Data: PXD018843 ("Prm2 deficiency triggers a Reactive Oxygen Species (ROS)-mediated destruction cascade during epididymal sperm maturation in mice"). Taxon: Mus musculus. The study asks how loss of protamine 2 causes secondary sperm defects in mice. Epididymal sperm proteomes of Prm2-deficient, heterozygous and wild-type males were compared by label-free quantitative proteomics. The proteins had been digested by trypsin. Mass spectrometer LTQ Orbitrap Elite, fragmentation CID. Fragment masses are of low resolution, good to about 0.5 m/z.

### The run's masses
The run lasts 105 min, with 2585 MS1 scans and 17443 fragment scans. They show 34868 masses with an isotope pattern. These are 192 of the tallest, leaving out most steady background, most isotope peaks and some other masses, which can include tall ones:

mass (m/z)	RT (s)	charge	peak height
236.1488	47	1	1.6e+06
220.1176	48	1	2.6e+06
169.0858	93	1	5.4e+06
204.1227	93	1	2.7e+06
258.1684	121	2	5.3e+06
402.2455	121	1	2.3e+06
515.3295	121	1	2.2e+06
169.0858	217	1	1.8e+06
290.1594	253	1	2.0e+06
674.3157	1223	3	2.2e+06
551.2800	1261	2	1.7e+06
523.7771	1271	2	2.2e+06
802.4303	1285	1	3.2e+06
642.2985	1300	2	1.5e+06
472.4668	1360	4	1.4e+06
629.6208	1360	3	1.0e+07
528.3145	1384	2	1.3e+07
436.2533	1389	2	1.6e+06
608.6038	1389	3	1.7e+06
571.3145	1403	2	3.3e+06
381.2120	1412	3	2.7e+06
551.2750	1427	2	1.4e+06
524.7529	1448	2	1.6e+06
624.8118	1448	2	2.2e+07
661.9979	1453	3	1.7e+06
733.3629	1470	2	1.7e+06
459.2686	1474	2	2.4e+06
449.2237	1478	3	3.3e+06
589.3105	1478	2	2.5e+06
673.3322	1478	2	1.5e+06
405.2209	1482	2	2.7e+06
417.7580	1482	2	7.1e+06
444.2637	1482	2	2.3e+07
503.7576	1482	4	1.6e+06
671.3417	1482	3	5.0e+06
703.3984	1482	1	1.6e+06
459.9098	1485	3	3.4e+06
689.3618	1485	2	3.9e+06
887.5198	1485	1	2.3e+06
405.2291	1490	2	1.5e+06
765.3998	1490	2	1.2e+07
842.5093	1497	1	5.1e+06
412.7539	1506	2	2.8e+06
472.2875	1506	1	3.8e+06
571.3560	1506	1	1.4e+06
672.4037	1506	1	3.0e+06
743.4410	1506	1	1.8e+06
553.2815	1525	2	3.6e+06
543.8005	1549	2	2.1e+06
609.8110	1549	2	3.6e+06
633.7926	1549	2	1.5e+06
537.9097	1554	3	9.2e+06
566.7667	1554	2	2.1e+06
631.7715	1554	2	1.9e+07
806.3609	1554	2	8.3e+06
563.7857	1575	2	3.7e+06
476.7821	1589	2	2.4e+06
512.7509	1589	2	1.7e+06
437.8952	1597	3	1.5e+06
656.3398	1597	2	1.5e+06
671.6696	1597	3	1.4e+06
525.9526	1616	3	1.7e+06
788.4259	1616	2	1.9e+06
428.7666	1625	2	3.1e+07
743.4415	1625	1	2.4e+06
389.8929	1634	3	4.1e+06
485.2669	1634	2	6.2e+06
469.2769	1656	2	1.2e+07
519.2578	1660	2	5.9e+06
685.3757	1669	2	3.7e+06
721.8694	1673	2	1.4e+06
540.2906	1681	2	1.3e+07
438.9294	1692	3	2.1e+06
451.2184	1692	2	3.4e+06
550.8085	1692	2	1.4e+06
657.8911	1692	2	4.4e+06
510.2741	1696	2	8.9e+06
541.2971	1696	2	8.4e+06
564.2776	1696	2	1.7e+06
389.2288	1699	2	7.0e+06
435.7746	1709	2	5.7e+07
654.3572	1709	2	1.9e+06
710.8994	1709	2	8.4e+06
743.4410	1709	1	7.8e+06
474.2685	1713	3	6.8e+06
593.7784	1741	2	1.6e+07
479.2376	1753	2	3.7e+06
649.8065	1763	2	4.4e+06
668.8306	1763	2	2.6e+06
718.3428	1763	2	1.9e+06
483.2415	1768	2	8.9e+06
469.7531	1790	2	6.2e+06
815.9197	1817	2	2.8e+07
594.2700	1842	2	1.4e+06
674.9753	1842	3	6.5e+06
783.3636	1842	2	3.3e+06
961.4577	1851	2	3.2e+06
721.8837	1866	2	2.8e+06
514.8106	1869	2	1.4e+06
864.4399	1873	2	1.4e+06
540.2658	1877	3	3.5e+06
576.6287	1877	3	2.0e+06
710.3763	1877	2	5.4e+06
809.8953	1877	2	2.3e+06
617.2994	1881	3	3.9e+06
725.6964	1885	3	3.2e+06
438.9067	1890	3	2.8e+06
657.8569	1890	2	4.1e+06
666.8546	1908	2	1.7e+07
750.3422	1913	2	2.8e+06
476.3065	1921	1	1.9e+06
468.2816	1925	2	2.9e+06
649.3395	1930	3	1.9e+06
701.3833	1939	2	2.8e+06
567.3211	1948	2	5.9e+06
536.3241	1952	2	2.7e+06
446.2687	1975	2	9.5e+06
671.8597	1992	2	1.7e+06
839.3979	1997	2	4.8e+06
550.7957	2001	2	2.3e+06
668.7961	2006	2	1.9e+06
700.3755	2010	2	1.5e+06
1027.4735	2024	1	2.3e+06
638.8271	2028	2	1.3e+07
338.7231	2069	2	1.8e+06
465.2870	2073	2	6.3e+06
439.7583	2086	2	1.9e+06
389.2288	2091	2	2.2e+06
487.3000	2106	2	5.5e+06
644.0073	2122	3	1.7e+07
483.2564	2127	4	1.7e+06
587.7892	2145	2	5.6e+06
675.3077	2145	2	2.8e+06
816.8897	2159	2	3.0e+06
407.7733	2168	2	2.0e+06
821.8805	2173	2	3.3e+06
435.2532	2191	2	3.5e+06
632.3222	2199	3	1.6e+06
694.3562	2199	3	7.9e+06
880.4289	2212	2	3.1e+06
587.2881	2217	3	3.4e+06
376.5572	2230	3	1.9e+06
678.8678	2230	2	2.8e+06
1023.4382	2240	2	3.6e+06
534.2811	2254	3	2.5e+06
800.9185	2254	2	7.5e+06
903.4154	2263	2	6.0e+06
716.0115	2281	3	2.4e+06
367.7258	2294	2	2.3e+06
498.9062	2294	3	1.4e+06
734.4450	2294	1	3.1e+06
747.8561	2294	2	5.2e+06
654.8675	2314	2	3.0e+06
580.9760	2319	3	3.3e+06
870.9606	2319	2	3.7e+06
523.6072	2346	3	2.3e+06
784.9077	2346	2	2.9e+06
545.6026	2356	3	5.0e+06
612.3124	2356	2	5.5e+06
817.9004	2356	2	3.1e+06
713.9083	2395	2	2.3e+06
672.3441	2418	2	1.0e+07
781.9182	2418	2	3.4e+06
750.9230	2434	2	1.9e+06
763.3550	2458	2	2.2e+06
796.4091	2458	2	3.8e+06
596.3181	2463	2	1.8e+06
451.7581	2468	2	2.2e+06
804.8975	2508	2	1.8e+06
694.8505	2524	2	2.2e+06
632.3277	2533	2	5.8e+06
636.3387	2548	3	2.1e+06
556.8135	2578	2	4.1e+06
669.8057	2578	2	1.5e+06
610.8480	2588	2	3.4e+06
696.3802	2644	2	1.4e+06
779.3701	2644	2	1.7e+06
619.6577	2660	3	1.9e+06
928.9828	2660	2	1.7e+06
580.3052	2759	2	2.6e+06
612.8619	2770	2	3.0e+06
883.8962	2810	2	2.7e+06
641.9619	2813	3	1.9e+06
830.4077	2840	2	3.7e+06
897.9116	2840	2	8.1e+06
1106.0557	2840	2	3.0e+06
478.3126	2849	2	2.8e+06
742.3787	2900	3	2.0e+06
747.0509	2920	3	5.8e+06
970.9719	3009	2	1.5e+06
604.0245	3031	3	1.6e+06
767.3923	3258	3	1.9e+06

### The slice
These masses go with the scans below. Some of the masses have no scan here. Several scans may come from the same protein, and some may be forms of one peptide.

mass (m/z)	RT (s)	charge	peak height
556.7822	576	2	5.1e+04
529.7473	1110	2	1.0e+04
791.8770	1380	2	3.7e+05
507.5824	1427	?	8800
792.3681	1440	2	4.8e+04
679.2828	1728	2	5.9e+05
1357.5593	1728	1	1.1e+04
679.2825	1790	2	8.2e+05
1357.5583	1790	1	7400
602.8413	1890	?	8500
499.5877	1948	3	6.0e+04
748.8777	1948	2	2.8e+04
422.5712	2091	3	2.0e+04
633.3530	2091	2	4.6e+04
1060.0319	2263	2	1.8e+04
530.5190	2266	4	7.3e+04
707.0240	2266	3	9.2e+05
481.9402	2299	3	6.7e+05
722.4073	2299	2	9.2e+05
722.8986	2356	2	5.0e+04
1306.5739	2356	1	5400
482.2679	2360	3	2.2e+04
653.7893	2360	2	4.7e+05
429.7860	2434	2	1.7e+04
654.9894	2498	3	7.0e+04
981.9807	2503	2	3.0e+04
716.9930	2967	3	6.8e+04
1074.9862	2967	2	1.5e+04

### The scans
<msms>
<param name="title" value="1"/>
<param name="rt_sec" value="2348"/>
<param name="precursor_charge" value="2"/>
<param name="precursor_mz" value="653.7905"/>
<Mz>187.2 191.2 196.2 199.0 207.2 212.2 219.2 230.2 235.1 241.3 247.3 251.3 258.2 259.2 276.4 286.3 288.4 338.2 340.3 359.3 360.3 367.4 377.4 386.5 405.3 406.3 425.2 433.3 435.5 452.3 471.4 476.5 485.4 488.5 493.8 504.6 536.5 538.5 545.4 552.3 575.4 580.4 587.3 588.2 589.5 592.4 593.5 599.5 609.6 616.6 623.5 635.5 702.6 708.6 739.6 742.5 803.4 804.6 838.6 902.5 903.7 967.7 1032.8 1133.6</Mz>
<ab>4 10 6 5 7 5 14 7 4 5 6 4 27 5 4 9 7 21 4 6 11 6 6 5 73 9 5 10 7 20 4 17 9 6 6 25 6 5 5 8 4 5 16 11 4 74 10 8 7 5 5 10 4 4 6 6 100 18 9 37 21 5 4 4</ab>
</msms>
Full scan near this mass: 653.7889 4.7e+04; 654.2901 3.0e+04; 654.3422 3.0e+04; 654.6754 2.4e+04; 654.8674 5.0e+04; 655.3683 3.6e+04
Explained peaks:
a2: 191.2
b2: 219.2
y2: 338.2
a3: 377.4
b3: 405.3
b3 iso1: 406.3
y3: 452.3
y9^2: 580.4
y4: 599.5
y6: 803.4
y6 iso1: 804.6
y7: 902.5
Call: FAWVM(+15.99)GM(+15.99)NYR (near certain)
From: Ciliary microtubule inner protein 2A (Cimip2a, Q9D4K5)

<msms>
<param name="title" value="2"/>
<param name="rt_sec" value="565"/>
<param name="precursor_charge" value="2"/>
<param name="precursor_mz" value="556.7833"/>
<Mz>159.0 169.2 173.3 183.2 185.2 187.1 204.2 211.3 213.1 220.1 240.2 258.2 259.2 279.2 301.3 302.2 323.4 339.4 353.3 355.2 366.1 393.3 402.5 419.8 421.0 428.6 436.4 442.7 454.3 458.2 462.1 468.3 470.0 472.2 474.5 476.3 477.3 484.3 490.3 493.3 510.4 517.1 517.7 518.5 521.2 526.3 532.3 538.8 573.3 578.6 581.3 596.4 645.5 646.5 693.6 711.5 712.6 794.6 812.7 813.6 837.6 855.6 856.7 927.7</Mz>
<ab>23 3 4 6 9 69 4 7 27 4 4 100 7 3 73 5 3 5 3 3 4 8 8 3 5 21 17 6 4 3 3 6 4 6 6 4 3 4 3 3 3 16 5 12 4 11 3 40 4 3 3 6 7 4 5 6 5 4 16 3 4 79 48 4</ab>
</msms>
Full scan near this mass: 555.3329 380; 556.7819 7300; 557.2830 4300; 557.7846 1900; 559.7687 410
Explained peaks:
a2: 159.0
b2-H2O: 169.2
b2: 187.1
y2: 204.2
b3-H2O: 240.2
b3: 258.2
y3: 301.3
b4: 355.2
y4: 402.5
y8^2: 428.6
b5: 468.3
b6: 596.4
b7: 711.5
b8-H2O: 794.6
y8-H2O: 837.6
y8: 855.6
y8 iso1: 856.7
Call: DAAPLQDTPGK (near certain)
From: Ciliary microtubule inner protein 2A (Cimip2a, Q9D4K5)

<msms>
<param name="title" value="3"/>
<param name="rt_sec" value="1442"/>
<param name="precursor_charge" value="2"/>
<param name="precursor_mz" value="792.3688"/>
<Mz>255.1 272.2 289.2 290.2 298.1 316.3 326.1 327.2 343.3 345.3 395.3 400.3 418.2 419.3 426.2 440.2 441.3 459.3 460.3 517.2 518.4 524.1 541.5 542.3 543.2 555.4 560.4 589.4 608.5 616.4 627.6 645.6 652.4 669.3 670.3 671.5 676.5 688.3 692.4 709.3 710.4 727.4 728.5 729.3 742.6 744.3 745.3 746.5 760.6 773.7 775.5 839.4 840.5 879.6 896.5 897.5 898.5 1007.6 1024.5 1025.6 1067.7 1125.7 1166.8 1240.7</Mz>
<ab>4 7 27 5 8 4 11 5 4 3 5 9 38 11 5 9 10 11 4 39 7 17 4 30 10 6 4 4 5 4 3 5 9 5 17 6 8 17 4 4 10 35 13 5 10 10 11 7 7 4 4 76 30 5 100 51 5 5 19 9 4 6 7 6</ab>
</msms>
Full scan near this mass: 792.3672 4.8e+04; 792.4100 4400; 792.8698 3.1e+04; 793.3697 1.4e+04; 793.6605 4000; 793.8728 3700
Explained peaks:
y2-NH3: 272.2
y2: 289.2
a3: 316.3
b3-H2O: 326.1
y3-H2O: 400.3
y3: 418.2
y3 iso1: 419.3
b4-H2O: 441.3
b4: 459.3
b4 iso1: 460.3
y4: 517.2
y4 iso1: 518.4
b5-H2O: 542.3
b5: 560.4
b6-H2O: 670.3
b6: 688.3
y6: 742.6
b7: 745.3
y7: 839.4
y7 iso1: 840.5
y8: 896.5
y8 iso1: 897.5
y9: 1024.5
y9 iso1: 1025.6
y10: 1125.7
y11: 1240.7
Call: Q(+0.98)DVDTQGPPQVENR (very likely)
From: Ciliary microtubule inner protein 2A (Cimip2a, Q9D4K5)

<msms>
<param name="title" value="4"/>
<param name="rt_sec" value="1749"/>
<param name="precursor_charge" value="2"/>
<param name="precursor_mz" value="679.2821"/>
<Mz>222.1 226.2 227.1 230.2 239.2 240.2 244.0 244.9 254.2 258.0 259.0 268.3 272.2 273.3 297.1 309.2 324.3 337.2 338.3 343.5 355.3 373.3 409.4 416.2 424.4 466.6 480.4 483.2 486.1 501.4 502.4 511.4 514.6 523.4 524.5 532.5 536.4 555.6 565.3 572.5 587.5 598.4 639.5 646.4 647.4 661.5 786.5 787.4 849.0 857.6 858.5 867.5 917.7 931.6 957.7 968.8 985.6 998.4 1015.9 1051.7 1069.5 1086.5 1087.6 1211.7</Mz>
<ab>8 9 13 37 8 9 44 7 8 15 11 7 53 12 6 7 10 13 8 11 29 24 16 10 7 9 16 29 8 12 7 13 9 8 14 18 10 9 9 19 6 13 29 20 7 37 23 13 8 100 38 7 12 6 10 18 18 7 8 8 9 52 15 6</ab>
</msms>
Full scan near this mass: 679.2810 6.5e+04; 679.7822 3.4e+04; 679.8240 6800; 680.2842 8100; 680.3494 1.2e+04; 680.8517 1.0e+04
Explained peaks:
b3-H2O: 254.2
b3: 272.2
b4-H2O: 355.3
b4: 373.3
y3: 409.4
b5: 501.4
y4: 524.5
b6: 572.5
y5: 639.5
y6: 786.5
y6 iso1: 787.4
y7: 857.6
y7 iso1: 858.5
b9-H2O: 931.6
y8: 985.6
y9: 1086.5
y9 iso1: 1087.6
b11: 1211.7
Call: DGVTQAM(+15.99)DDFDK (near certain)
From: Ciliary microtubule inner protein 2A (Cimip2a, Q9D4K5)

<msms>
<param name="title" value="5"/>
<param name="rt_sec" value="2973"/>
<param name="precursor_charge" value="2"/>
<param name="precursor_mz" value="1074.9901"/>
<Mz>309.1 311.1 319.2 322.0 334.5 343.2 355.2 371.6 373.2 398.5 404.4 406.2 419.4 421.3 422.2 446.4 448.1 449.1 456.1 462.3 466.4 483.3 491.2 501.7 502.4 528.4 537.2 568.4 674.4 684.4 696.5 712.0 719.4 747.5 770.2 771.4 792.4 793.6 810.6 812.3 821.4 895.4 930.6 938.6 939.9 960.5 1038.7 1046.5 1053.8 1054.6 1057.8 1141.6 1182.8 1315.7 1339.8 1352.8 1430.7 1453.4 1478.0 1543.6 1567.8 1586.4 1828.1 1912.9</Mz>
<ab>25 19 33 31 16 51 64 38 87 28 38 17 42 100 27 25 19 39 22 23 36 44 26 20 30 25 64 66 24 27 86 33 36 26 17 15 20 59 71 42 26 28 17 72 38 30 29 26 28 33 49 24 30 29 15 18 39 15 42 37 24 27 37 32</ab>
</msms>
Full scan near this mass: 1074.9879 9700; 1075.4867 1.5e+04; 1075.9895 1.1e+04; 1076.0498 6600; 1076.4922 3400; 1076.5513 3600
Relative to scan 4, this peptide measures about 791.42 Da heavier. The peaks in common include that scan's b4. Shifted by that mass: that scan's y4 to 1315.7 (y10 here), y5 to 1430.7 (y11 here).
Explained peaks:
y2: 322.0
b4-H2O: 355.2
b4: 373.2
y3: 421.3
y3 iso1: 422.2
b5-H2O: 483.3
y4: 568.4
y5: 696.5
b7: 719.4
y6-H2O: 792.4
y6: 810.6
y15-H2O^2: 930.6
y7: 938.6
y15^2: 939.9
y8: 1053.8
y10: 1315.7
b12: 1339.8
y11: 1430.7
b13: 1453.4
Call: DGVTQAM(+15.99)DDFDKNQFVFR (near certain)
From: Ciliary microtubule inner protein 2A (Cimip2a, Q9D4K5)

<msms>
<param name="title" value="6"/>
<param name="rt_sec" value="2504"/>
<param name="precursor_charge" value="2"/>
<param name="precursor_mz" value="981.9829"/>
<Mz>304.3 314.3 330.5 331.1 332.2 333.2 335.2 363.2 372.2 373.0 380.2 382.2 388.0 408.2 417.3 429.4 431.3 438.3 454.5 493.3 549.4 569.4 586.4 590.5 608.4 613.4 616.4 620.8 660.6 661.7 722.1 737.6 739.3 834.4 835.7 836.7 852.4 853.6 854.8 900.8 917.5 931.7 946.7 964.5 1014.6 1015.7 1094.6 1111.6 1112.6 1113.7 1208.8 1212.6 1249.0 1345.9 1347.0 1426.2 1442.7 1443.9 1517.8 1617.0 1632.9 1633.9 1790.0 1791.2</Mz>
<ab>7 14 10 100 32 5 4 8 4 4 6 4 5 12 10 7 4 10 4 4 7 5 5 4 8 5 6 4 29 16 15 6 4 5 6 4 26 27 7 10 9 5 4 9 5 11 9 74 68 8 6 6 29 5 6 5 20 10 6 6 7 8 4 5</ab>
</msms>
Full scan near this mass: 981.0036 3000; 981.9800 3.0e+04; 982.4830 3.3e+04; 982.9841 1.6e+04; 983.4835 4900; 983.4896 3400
Explained peaks:
y3-NH3: 314.3
y3: 331.1
a3: 380.2
b3: 408.2
a4: 493.3
a5: 590.5
y6: 660.6
y6 iso1: 661.7
y13^2: 722.1
b7-H2O: 834.4
b7: 852.4
y8: 917.5
y9: 1014.6
y10-NH3: 1094.6
y10: 1111.6
y11: 1249.0
y13: 1442.7
b13: 1517.8
b14: 1632.9
b14 iso1: 1633.9
Call: DEYLPPHPPQETLDVGR (near certain)
From: Ciliary microtubule inner protein 2A (Cimip2a, Q9D4K5)

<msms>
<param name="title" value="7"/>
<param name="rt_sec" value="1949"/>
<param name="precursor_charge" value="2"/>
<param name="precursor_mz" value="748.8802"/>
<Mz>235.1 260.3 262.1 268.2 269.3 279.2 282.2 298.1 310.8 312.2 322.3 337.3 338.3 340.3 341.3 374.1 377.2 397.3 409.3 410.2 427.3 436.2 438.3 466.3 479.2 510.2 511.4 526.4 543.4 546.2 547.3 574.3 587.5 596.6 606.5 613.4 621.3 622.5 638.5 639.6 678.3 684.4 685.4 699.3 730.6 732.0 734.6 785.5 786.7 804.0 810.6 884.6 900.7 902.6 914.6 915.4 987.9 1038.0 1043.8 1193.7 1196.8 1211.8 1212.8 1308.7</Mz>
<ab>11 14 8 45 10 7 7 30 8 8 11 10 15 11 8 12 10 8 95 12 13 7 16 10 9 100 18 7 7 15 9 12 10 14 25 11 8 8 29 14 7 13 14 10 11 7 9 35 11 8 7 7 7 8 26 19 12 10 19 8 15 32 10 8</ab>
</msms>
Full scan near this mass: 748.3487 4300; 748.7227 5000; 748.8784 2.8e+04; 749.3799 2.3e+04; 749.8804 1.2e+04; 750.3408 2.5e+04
Explained peaks:
b3-H2O: 268.2
y2: 312.2
y3: 409.3
y3 iso1: 410.2
b5-H2O: 436.2
y4: 510.2
y4 iso1: 511.4
y10^2: 606.5
y5-NH3: 621.3
y5: 638.5
y5 iso1: 639.6
y6: 785.5
y6 iso1: 786.7
y7: 914.6
y7 iso1: 915.4
y8: 1043.8
y10-H2O: 1193.7
y10: 1211.8
y10 iso1: 1212.8
Call: VSVPAEEFQTPHR (near certain)
From: Uncharacterized protein C10orf120 homolog (Q8CDT9)

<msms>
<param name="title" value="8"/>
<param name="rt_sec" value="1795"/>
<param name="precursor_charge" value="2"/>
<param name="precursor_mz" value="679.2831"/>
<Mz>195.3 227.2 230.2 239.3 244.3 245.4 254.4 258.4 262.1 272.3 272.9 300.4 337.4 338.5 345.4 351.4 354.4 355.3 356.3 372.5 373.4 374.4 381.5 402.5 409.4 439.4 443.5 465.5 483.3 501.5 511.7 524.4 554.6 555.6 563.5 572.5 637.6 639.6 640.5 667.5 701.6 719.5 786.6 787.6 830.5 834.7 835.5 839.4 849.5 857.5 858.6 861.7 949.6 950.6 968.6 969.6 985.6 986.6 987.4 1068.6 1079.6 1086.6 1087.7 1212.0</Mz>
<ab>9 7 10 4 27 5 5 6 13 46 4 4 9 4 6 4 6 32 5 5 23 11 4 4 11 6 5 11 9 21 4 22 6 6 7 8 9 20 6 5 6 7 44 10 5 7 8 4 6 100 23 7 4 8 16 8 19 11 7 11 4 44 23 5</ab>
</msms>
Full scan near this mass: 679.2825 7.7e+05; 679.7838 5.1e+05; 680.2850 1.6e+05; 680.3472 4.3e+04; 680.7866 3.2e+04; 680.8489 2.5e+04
The same precursor as scan 4. Recurring here: that scan's b6, y3, y4, y5, y6, y7, y8 and y9.
Explained peaks:
a3 or y2-H2O: 244.3
b3-H2O: 254.4
b3: 272.3
a4: 345.4
b4-H2O: 355.3
b4: 373.4
y3: 409.4
b5-H2O: 483.3
b5: 501.5
y4: 524.4
b6-H2O: 554.6
b6: 572.5
y5: 639.6
y5 iso1: 640.5
b7-H2O: 701.6
b7: 719.5
y6: 786.6
y6 iso1: 787.6
y7-H2O: 839.4
y7: 857.5
y7 iso1: 858.6
b9: 949.6
y8-NH3: 968.6
y8-NH3 iso1: 969.6
y8: 985.6
y8 iso1: 986.6
y9-H2O or a10: 1068.6
b10-NH3: 1079.6
y9: 1086.6
y9 iso1: 1087.7
Call: DGVTQAM(+15.99)DDFDK (near certain)
From: Ciliary microtubule inner protein 2A (Cimip2a, Q9D4K5)

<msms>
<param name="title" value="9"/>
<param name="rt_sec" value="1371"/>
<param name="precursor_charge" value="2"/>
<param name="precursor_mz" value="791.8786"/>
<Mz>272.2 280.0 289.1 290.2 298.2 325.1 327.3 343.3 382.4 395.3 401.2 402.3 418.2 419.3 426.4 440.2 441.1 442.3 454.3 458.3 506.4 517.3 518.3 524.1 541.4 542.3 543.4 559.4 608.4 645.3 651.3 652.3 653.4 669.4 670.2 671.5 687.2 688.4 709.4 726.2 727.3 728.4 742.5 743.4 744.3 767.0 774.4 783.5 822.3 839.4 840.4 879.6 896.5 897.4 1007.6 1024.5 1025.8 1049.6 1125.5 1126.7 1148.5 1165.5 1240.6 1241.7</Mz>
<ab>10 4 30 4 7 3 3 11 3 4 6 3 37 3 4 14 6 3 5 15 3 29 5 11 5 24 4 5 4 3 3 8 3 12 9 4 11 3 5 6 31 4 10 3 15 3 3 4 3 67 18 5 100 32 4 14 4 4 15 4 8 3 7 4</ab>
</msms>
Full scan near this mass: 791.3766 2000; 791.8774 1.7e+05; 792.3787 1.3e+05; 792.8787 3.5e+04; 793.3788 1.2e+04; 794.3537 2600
Compared with scan 3, the neutral mass is about 0.98 Da lighter. Recurring here: that scan's y3, y4, y6, y7, y8, y9, y10 and y11.
Explained peaks:
y2-NH3: 272.2
y2: 289.1
b3-H2O: 325.1
b3: 343.3
y3-NH3: 401.2
y3: 418.2
y3 iso1: 419.3
b4-H2O: 440.2
b4: 458.3
y4: 517.3
y4 iso1: 518.3
b5-H2O: 541.4
b5-NH3: 542.3
b5-NH3 iso1: 543.4
b5: 559.4
y5: 645.3
b6-H2O: 669.4
b6: 687.2
b6 iso1: 688.4
b7-H2O: 726.2
b7-NH3: 727.3
b7-NH3 iso1: 728.4
y6: 742.5
y6 iso1: 743.4
b7: 744.3
y7: 839.4
y7 iso1: 840.4
y8: 896.5
y8 iso1: 897.4
y9: 1024.5
y10: 1125.5
y10 iso1: 1126.7
b11-NH3: 1148.5
b11: 1165.5
y11: 1240.6
y11 iso1: 1241.7
Call: QDVDTQGPPQVENR (near certain)
From: Ciliary microtubule inner protein 2A (Cimip2a, Q9D4K5)

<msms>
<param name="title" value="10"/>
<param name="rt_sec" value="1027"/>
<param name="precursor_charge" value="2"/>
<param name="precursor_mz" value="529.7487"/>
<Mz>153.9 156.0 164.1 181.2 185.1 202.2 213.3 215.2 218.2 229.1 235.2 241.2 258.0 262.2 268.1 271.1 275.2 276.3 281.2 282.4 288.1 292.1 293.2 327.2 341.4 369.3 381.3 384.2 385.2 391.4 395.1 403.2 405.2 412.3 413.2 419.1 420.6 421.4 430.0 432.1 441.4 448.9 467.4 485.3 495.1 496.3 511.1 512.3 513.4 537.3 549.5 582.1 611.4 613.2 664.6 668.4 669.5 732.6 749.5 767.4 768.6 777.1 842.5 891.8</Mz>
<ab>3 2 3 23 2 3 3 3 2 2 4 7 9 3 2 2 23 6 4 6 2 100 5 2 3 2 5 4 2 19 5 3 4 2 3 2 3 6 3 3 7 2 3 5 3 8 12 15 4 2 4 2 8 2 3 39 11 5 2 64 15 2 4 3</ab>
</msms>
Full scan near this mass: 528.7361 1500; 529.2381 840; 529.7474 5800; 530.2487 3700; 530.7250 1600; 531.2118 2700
Explained peaks:
y2-NH3: 215.2
b2-NH3: 275.2
b2: 292.1
b3: 391.4
y4: 496.3
y5: 611.4
y6: 668.4
y6 iso1: 669.5
y7-H2O: 749.5
y7: 767.4
y7 iso1: 768.6
Call: YQVGN(+0.98)TYGR (near certain)
From: Ciliary microtubule inner protein 2A (Cimip2a, Q9D4K5)

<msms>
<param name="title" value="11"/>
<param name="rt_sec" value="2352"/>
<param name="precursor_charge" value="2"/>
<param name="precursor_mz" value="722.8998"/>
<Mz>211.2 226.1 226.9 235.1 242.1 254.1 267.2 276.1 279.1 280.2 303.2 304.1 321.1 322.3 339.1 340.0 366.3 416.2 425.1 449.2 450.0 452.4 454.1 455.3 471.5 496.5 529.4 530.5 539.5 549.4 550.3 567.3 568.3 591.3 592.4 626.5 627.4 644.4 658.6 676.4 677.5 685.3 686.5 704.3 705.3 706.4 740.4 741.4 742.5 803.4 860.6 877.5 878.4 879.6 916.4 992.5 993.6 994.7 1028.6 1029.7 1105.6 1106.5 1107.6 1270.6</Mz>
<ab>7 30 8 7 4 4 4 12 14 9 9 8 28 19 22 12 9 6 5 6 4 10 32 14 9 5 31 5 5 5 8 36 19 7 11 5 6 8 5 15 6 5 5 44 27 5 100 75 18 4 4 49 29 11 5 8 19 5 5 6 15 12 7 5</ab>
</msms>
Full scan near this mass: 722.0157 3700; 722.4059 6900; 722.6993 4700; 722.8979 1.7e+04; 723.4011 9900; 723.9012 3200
Explained peaks:
b2: 211.2
y2: 303.2
b3-H2O: 321.1
b3: 339.1
y3: 416.2
b4: 452.4
y4: 529.4
y4 iso1: 530.5
b5-H2O: 549.4
b5-NH3: 550.3
b5: 567.3
y5: 644.4
a6: 676.4
b6: 704.3
y6: 741.4
y6 iso1: 742.5
y7: 878.4
y7 iso1: 879.6
b8: 916.4
y8: 993.6
y8 iso1: 994.7
b11: 1270.6
Call: LPQLDHPN(+0.98)LIQR (near certain)
From: Ciliary microtubule inner protein 2A (Cimip2a, Q9D4K5)

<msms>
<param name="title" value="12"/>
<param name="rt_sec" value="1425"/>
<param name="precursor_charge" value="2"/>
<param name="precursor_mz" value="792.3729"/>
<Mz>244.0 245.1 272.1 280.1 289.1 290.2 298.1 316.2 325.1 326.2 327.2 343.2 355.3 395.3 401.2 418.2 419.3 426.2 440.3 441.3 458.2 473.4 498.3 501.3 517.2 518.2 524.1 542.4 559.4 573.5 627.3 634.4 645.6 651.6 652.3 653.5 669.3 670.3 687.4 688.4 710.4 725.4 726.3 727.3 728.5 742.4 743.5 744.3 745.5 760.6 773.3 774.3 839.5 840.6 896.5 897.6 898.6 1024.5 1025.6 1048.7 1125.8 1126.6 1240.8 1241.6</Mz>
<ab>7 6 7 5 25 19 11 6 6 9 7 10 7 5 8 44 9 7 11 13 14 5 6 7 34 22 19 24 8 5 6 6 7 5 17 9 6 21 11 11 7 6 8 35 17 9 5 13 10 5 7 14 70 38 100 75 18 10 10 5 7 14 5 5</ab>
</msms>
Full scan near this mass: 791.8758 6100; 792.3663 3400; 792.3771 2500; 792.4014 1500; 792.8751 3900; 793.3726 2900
Explained peaks:
b2: 244.0
y2-NH3: 272.1
y2: 289.1
b3-H2O: 325.1
b3-NH3: 326.2
b3: 343.2
y3-NH3: 401.2
y3: 418.2
y3 iso1: 419.3
b4-H2O: 440.3
b4-NH3: 441.3
b4: 458.2
y4: 517.2
b5: 559.4
y5-H2O: 627.3
b6-H2O: 669.3
b6-NH3: 670.3
b6: 687.4
y6-NH3: 725.4
b7-H2O: 726.3
y6: 742.4
y6 iso1: 743.5
b7: 744.3
y7: 839.5
y7 iso1: 840.6
y8: 896.5
y9: 1024.5
Call: QDVDTQGPPQVENR with an M+1 precursor (toss-up); QDVDTQGPPQVEN(+0.98)R (long shot); QDVDTQGPPQ(+0.98)VENR (long shot)
From: Ciliary microtubule inner protein 2A (Cimip2a, Q9D4K5), if the peptide is right

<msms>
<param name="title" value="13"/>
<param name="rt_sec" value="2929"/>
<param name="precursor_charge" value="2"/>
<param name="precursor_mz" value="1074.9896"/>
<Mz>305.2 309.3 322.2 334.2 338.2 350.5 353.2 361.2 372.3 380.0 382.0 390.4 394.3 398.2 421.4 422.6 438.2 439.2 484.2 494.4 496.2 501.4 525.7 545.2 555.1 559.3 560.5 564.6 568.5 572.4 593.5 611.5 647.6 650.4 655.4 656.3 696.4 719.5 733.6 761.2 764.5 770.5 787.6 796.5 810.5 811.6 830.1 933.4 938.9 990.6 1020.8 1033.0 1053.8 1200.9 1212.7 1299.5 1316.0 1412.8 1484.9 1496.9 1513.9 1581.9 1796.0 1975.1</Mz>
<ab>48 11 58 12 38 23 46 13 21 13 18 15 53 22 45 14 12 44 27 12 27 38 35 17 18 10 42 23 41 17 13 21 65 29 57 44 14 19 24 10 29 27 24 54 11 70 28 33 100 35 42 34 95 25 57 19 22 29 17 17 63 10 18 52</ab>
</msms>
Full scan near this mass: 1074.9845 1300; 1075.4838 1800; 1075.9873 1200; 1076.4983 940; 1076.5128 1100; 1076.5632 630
The same precursor as scan 5. Shared peaks include that scan's y2, y3, y4, y5, y6, y7, y8 and y10.
Explained peaks:
y2: 322.2
y3: 421.4
b5-NH3: 484.2
b5: 501.4
y4: 568.5
b6: 572.4
y5: 696.4
b7: 719.5
y6: 810.5
y7: 938.9
y8: 1053.8
y9: 1200.9
y10: 1316.0
y11-H2O: 1412.8
b14: 1581.9
b17: 1975.1
Call: DGVTQAM(+15.99)DDFDKNQFVFR (near certain)
From: Ciliary microtubule inner protein 2A (Cimip2a, Q9D4K5)

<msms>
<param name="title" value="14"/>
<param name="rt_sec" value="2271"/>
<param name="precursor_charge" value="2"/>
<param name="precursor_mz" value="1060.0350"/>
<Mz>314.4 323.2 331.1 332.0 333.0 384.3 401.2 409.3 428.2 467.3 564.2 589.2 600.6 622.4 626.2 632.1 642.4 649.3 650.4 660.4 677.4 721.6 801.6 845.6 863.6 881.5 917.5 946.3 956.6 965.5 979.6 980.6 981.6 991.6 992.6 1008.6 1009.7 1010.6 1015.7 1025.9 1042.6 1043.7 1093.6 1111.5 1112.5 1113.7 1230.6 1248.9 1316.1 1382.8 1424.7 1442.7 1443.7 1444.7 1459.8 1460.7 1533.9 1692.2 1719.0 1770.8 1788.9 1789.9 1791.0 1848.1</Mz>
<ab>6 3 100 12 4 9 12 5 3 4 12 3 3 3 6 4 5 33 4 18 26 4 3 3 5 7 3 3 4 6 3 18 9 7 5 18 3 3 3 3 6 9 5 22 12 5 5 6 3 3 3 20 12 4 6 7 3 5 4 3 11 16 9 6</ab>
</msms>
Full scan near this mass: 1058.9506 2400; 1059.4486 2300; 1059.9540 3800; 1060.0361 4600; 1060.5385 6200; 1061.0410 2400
Relative to scan 6, this peptide measures about 156.10 Da heavier. The peaks in common include scan 6's y3, y8, y10 and y11. Shifted by that mass: scan 6's b3 to 564.2 (b4 here), b7 to 1008.6 (b8 here), b14 to 1788.9 (b15 here).
Explained peaks:
y3: 331.1
b3-NH3: 384.3
b3: 401.2
y4-H2O: 428.2
b4: 564.2
y6-H2O: 642.4
a5: 649.3
y6 or b5-NH3: 660.4
b5: 677.4
y8: 917.5
a8: 980.6
b8-NH3: 991.6
b8-NH3 iso1: 992.6
b8: 1008.6
b8 iso1: 1009.7
y10-H2O: 1093.6
y10: 1111.5
y10 iso1: 1112.5
y11-H2O: 1230.6
y11: 1248.9
y13-H2O: 1424.7
y13 or b12-NH3: 1442.7
b12: 1459.8
y15: 1719.0
b15-H2O: 1770.8
b15: 1788.9
y16: 1848.1
Call: RDEYLPPHPPQETLDVGR (near certain)
From: Ciliary microtubule inner protein 2A (Cimip2a, Q9D4K5)

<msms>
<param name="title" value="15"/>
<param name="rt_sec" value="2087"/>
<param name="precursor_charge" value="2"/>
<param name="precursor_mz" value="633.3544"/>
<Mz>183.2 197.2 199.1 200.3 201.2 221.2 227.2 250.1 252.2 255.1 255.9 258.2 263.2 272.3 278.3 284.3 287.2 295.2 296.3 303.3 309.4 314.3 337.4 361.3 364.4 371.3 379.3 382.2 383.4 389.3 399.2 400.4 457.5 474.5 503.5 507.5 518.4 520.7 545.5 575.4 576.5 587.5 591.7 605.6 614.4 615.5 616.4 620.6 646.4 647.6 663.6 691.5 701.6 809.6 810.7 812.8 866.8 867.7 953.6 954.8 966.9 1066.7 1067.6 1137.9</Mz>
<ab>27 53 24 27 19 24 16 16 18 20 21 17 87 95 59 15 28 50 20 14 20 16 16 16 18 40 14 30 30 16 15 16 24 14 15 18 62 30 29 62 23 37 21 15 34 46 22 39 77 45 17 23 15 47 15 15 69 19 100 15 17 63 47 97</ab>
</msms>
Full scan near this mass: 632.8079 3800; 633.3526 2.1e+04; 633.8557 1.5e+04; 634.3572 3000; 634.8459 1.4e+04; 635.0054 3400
Explained peaks:
b2-NH3: 183.2
b2: 200.3
y2: 272.3
y3: 371.3
b4-H2O: 382.2
b4: 400.4
b5: 457.5
y4: 518.4
y5: 575.4
y5 iso1: 576.5
b6: 620.6
y6: 646.4
b7: 691.5
y7: 809.6
y7 iso1: 810.7
y8: 866.8
y8 iso1: 867.7
y9: 953.6
y9 iso1: 954.8
y10: 1066.7
y10 iso1: 1067.6
y11: 1137.9
Call: KAISGYAGFVPR (near certain)
From: Ciliary microtubule inner protein 2A (Cimip2a, Q9D4K5)

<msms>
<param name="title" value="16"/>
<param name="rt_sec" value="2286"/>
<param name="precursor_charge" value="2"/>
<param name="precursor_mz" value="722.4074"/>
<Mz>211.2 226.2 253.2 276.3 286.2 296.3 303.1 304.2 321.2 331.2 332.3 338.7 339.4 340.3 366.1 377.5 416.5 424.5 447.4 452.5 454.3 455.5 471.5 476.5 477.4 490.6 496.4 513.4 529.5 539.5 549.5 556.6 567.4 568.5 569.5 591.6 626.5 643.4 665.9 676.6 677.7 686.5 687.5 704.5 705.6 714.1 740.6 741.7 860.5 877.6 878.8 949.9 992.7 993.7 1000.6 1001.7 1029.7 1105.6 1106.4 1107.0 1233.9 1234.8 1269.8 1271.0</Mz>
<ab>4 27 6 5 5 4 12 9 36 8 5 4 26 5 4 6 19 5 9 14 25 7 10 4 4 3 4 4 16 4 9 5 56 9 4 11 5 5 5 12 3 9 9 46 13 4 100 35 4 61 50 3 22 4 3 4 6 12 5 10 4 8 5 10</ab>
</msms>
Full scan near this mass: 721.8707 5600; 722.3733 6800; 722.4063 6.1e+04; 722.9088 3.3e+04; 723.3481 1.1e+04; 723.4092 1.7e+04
Against scan 11, the neutral mass is about 0.98 Da lighter. The peaks in common include scan 11's b2, b3, b4, b5, b6, y2, y3 and y4.
Explained peaks:
b2: 211.2
y2-NH3: 286.2
y2: 303.1
b3-H2O: 321.2
b3: 339.4
y3: 416.5
a4: 424.5
b4: 452.5
y4: 529.5
a5: 539.5
b5-H2O: 549.5
b5: 567.4
b5 iso1: 568.5
y5-NH3: 626.5
y5: 643.4
a6: 676.6
b6-H2O: 686.5
b6: 704.5
b6 iso1: 705.6
y6: 740.6
y6 iso1: 741.7
y7-NH3: 860.5
y7: 877.6
y8: 992.7
y8 iso1: 993.7
a9: 1000.6
y9: 1105.6
y10: 1233.9
b11: 1269.8
Call: LPQLDHPNLIQR (near certain)
From: Ciliary microtubule inner protein 2A (Cimip2a, Q9D4K5)

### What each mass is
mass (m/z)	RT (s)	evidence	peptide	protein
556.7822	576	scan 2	DAAPLQDTPGK	Cimip2a
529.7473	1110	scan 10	YQVGN(+0.98)TYGR	Cimip2a
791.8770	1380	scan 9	QDVDTQGPPQVENR	Cimip2a
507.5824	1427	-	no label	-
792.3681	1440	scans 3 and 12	Q(+0.98)DVDTQGPPQVENR	Cimip2a
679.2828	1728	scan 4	DGVTQAM(+15.99)DDFDK	Cimip2a
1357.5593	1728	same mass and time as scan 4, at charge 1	DGVTQAM(+15.99)DDFDK	Cimip2a
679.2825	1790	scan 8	DGVTQAM(+15.99)DDFDK	Cimip2a
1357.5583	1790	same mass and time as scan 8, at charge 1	DGVTQAM(+15.99)DDFDK	Cimip2a
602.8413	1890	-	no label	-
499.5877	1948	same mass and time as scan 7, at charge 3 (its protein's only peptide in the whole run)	VSVPAEEFQTPHR	Uncharacterized protein C10orf120 homolog (Q8CDT9) (rests on one peptide)
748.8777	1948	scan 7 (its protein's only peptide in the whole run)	VSVPAEEFQTPHR	Uncharacterized protein C10orf120 homolog (Q8CDT9) (rests on one peptide)
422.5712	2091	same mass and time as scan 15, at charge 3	KAISGYAGFVPR	Cimip2a
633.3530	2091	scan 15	KAISGYAGFVPR	Cimip2a
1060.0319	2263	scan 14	RDEYLPPHPPQETLDVGR	Cimip2a
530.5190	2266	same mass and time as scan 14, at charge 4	RDEYLPPHPPQETLDVGR	Cimip2a
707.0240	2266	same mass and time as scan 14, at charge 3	RDEYLPPHPPQETLDVGR	Cimip2a
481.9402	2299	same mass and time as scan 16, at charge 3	LPQLDHPNLIQR	Cimip2a
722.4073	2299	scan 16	LPQLDHPNLIQR	Cimip2a
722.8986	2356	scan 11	LPQLDHPN(+0.98)LIQR	Cimip2a
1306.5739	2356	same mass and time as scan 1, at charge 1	FAWVM(+15.99)GM(+15.99)NYR	Cimip2a
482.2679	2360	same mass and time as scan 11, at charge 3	LPQLDHPN(+0.98)LIQR	Cimip2a
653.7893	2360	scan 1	FAWVM(+15.99)GM(+15.99)NYR	Cimip2a
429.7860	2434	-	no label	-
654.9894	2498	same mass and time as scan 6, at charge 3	DEYLPPHPPQETLDVGR	Cimip2a
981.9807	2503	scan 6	DEYLPPHPPQETLDVGR	Cimip2a
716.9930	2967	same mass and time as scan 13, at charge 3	DGVTQAM(+15.99)DDFDKNQFVFR	Cimip2a
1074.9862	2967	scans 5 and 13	DGVTQAM(+15.99)DDFDKNQFVFR	Cimip2a

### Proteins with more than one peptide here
- Scans 1, 2, 3, 4, 5, 6, 8, 9, 10, 11, 13, 14, 15 and 16: 10 peptides of Ciliary microtubule inner protein 2A (Cimip2a, Q9D4K5). These scans cover residues 29-37, 107-120, 164-174, 183-200 and 204-255 of its 319 residues. Scan 12 may belong here too.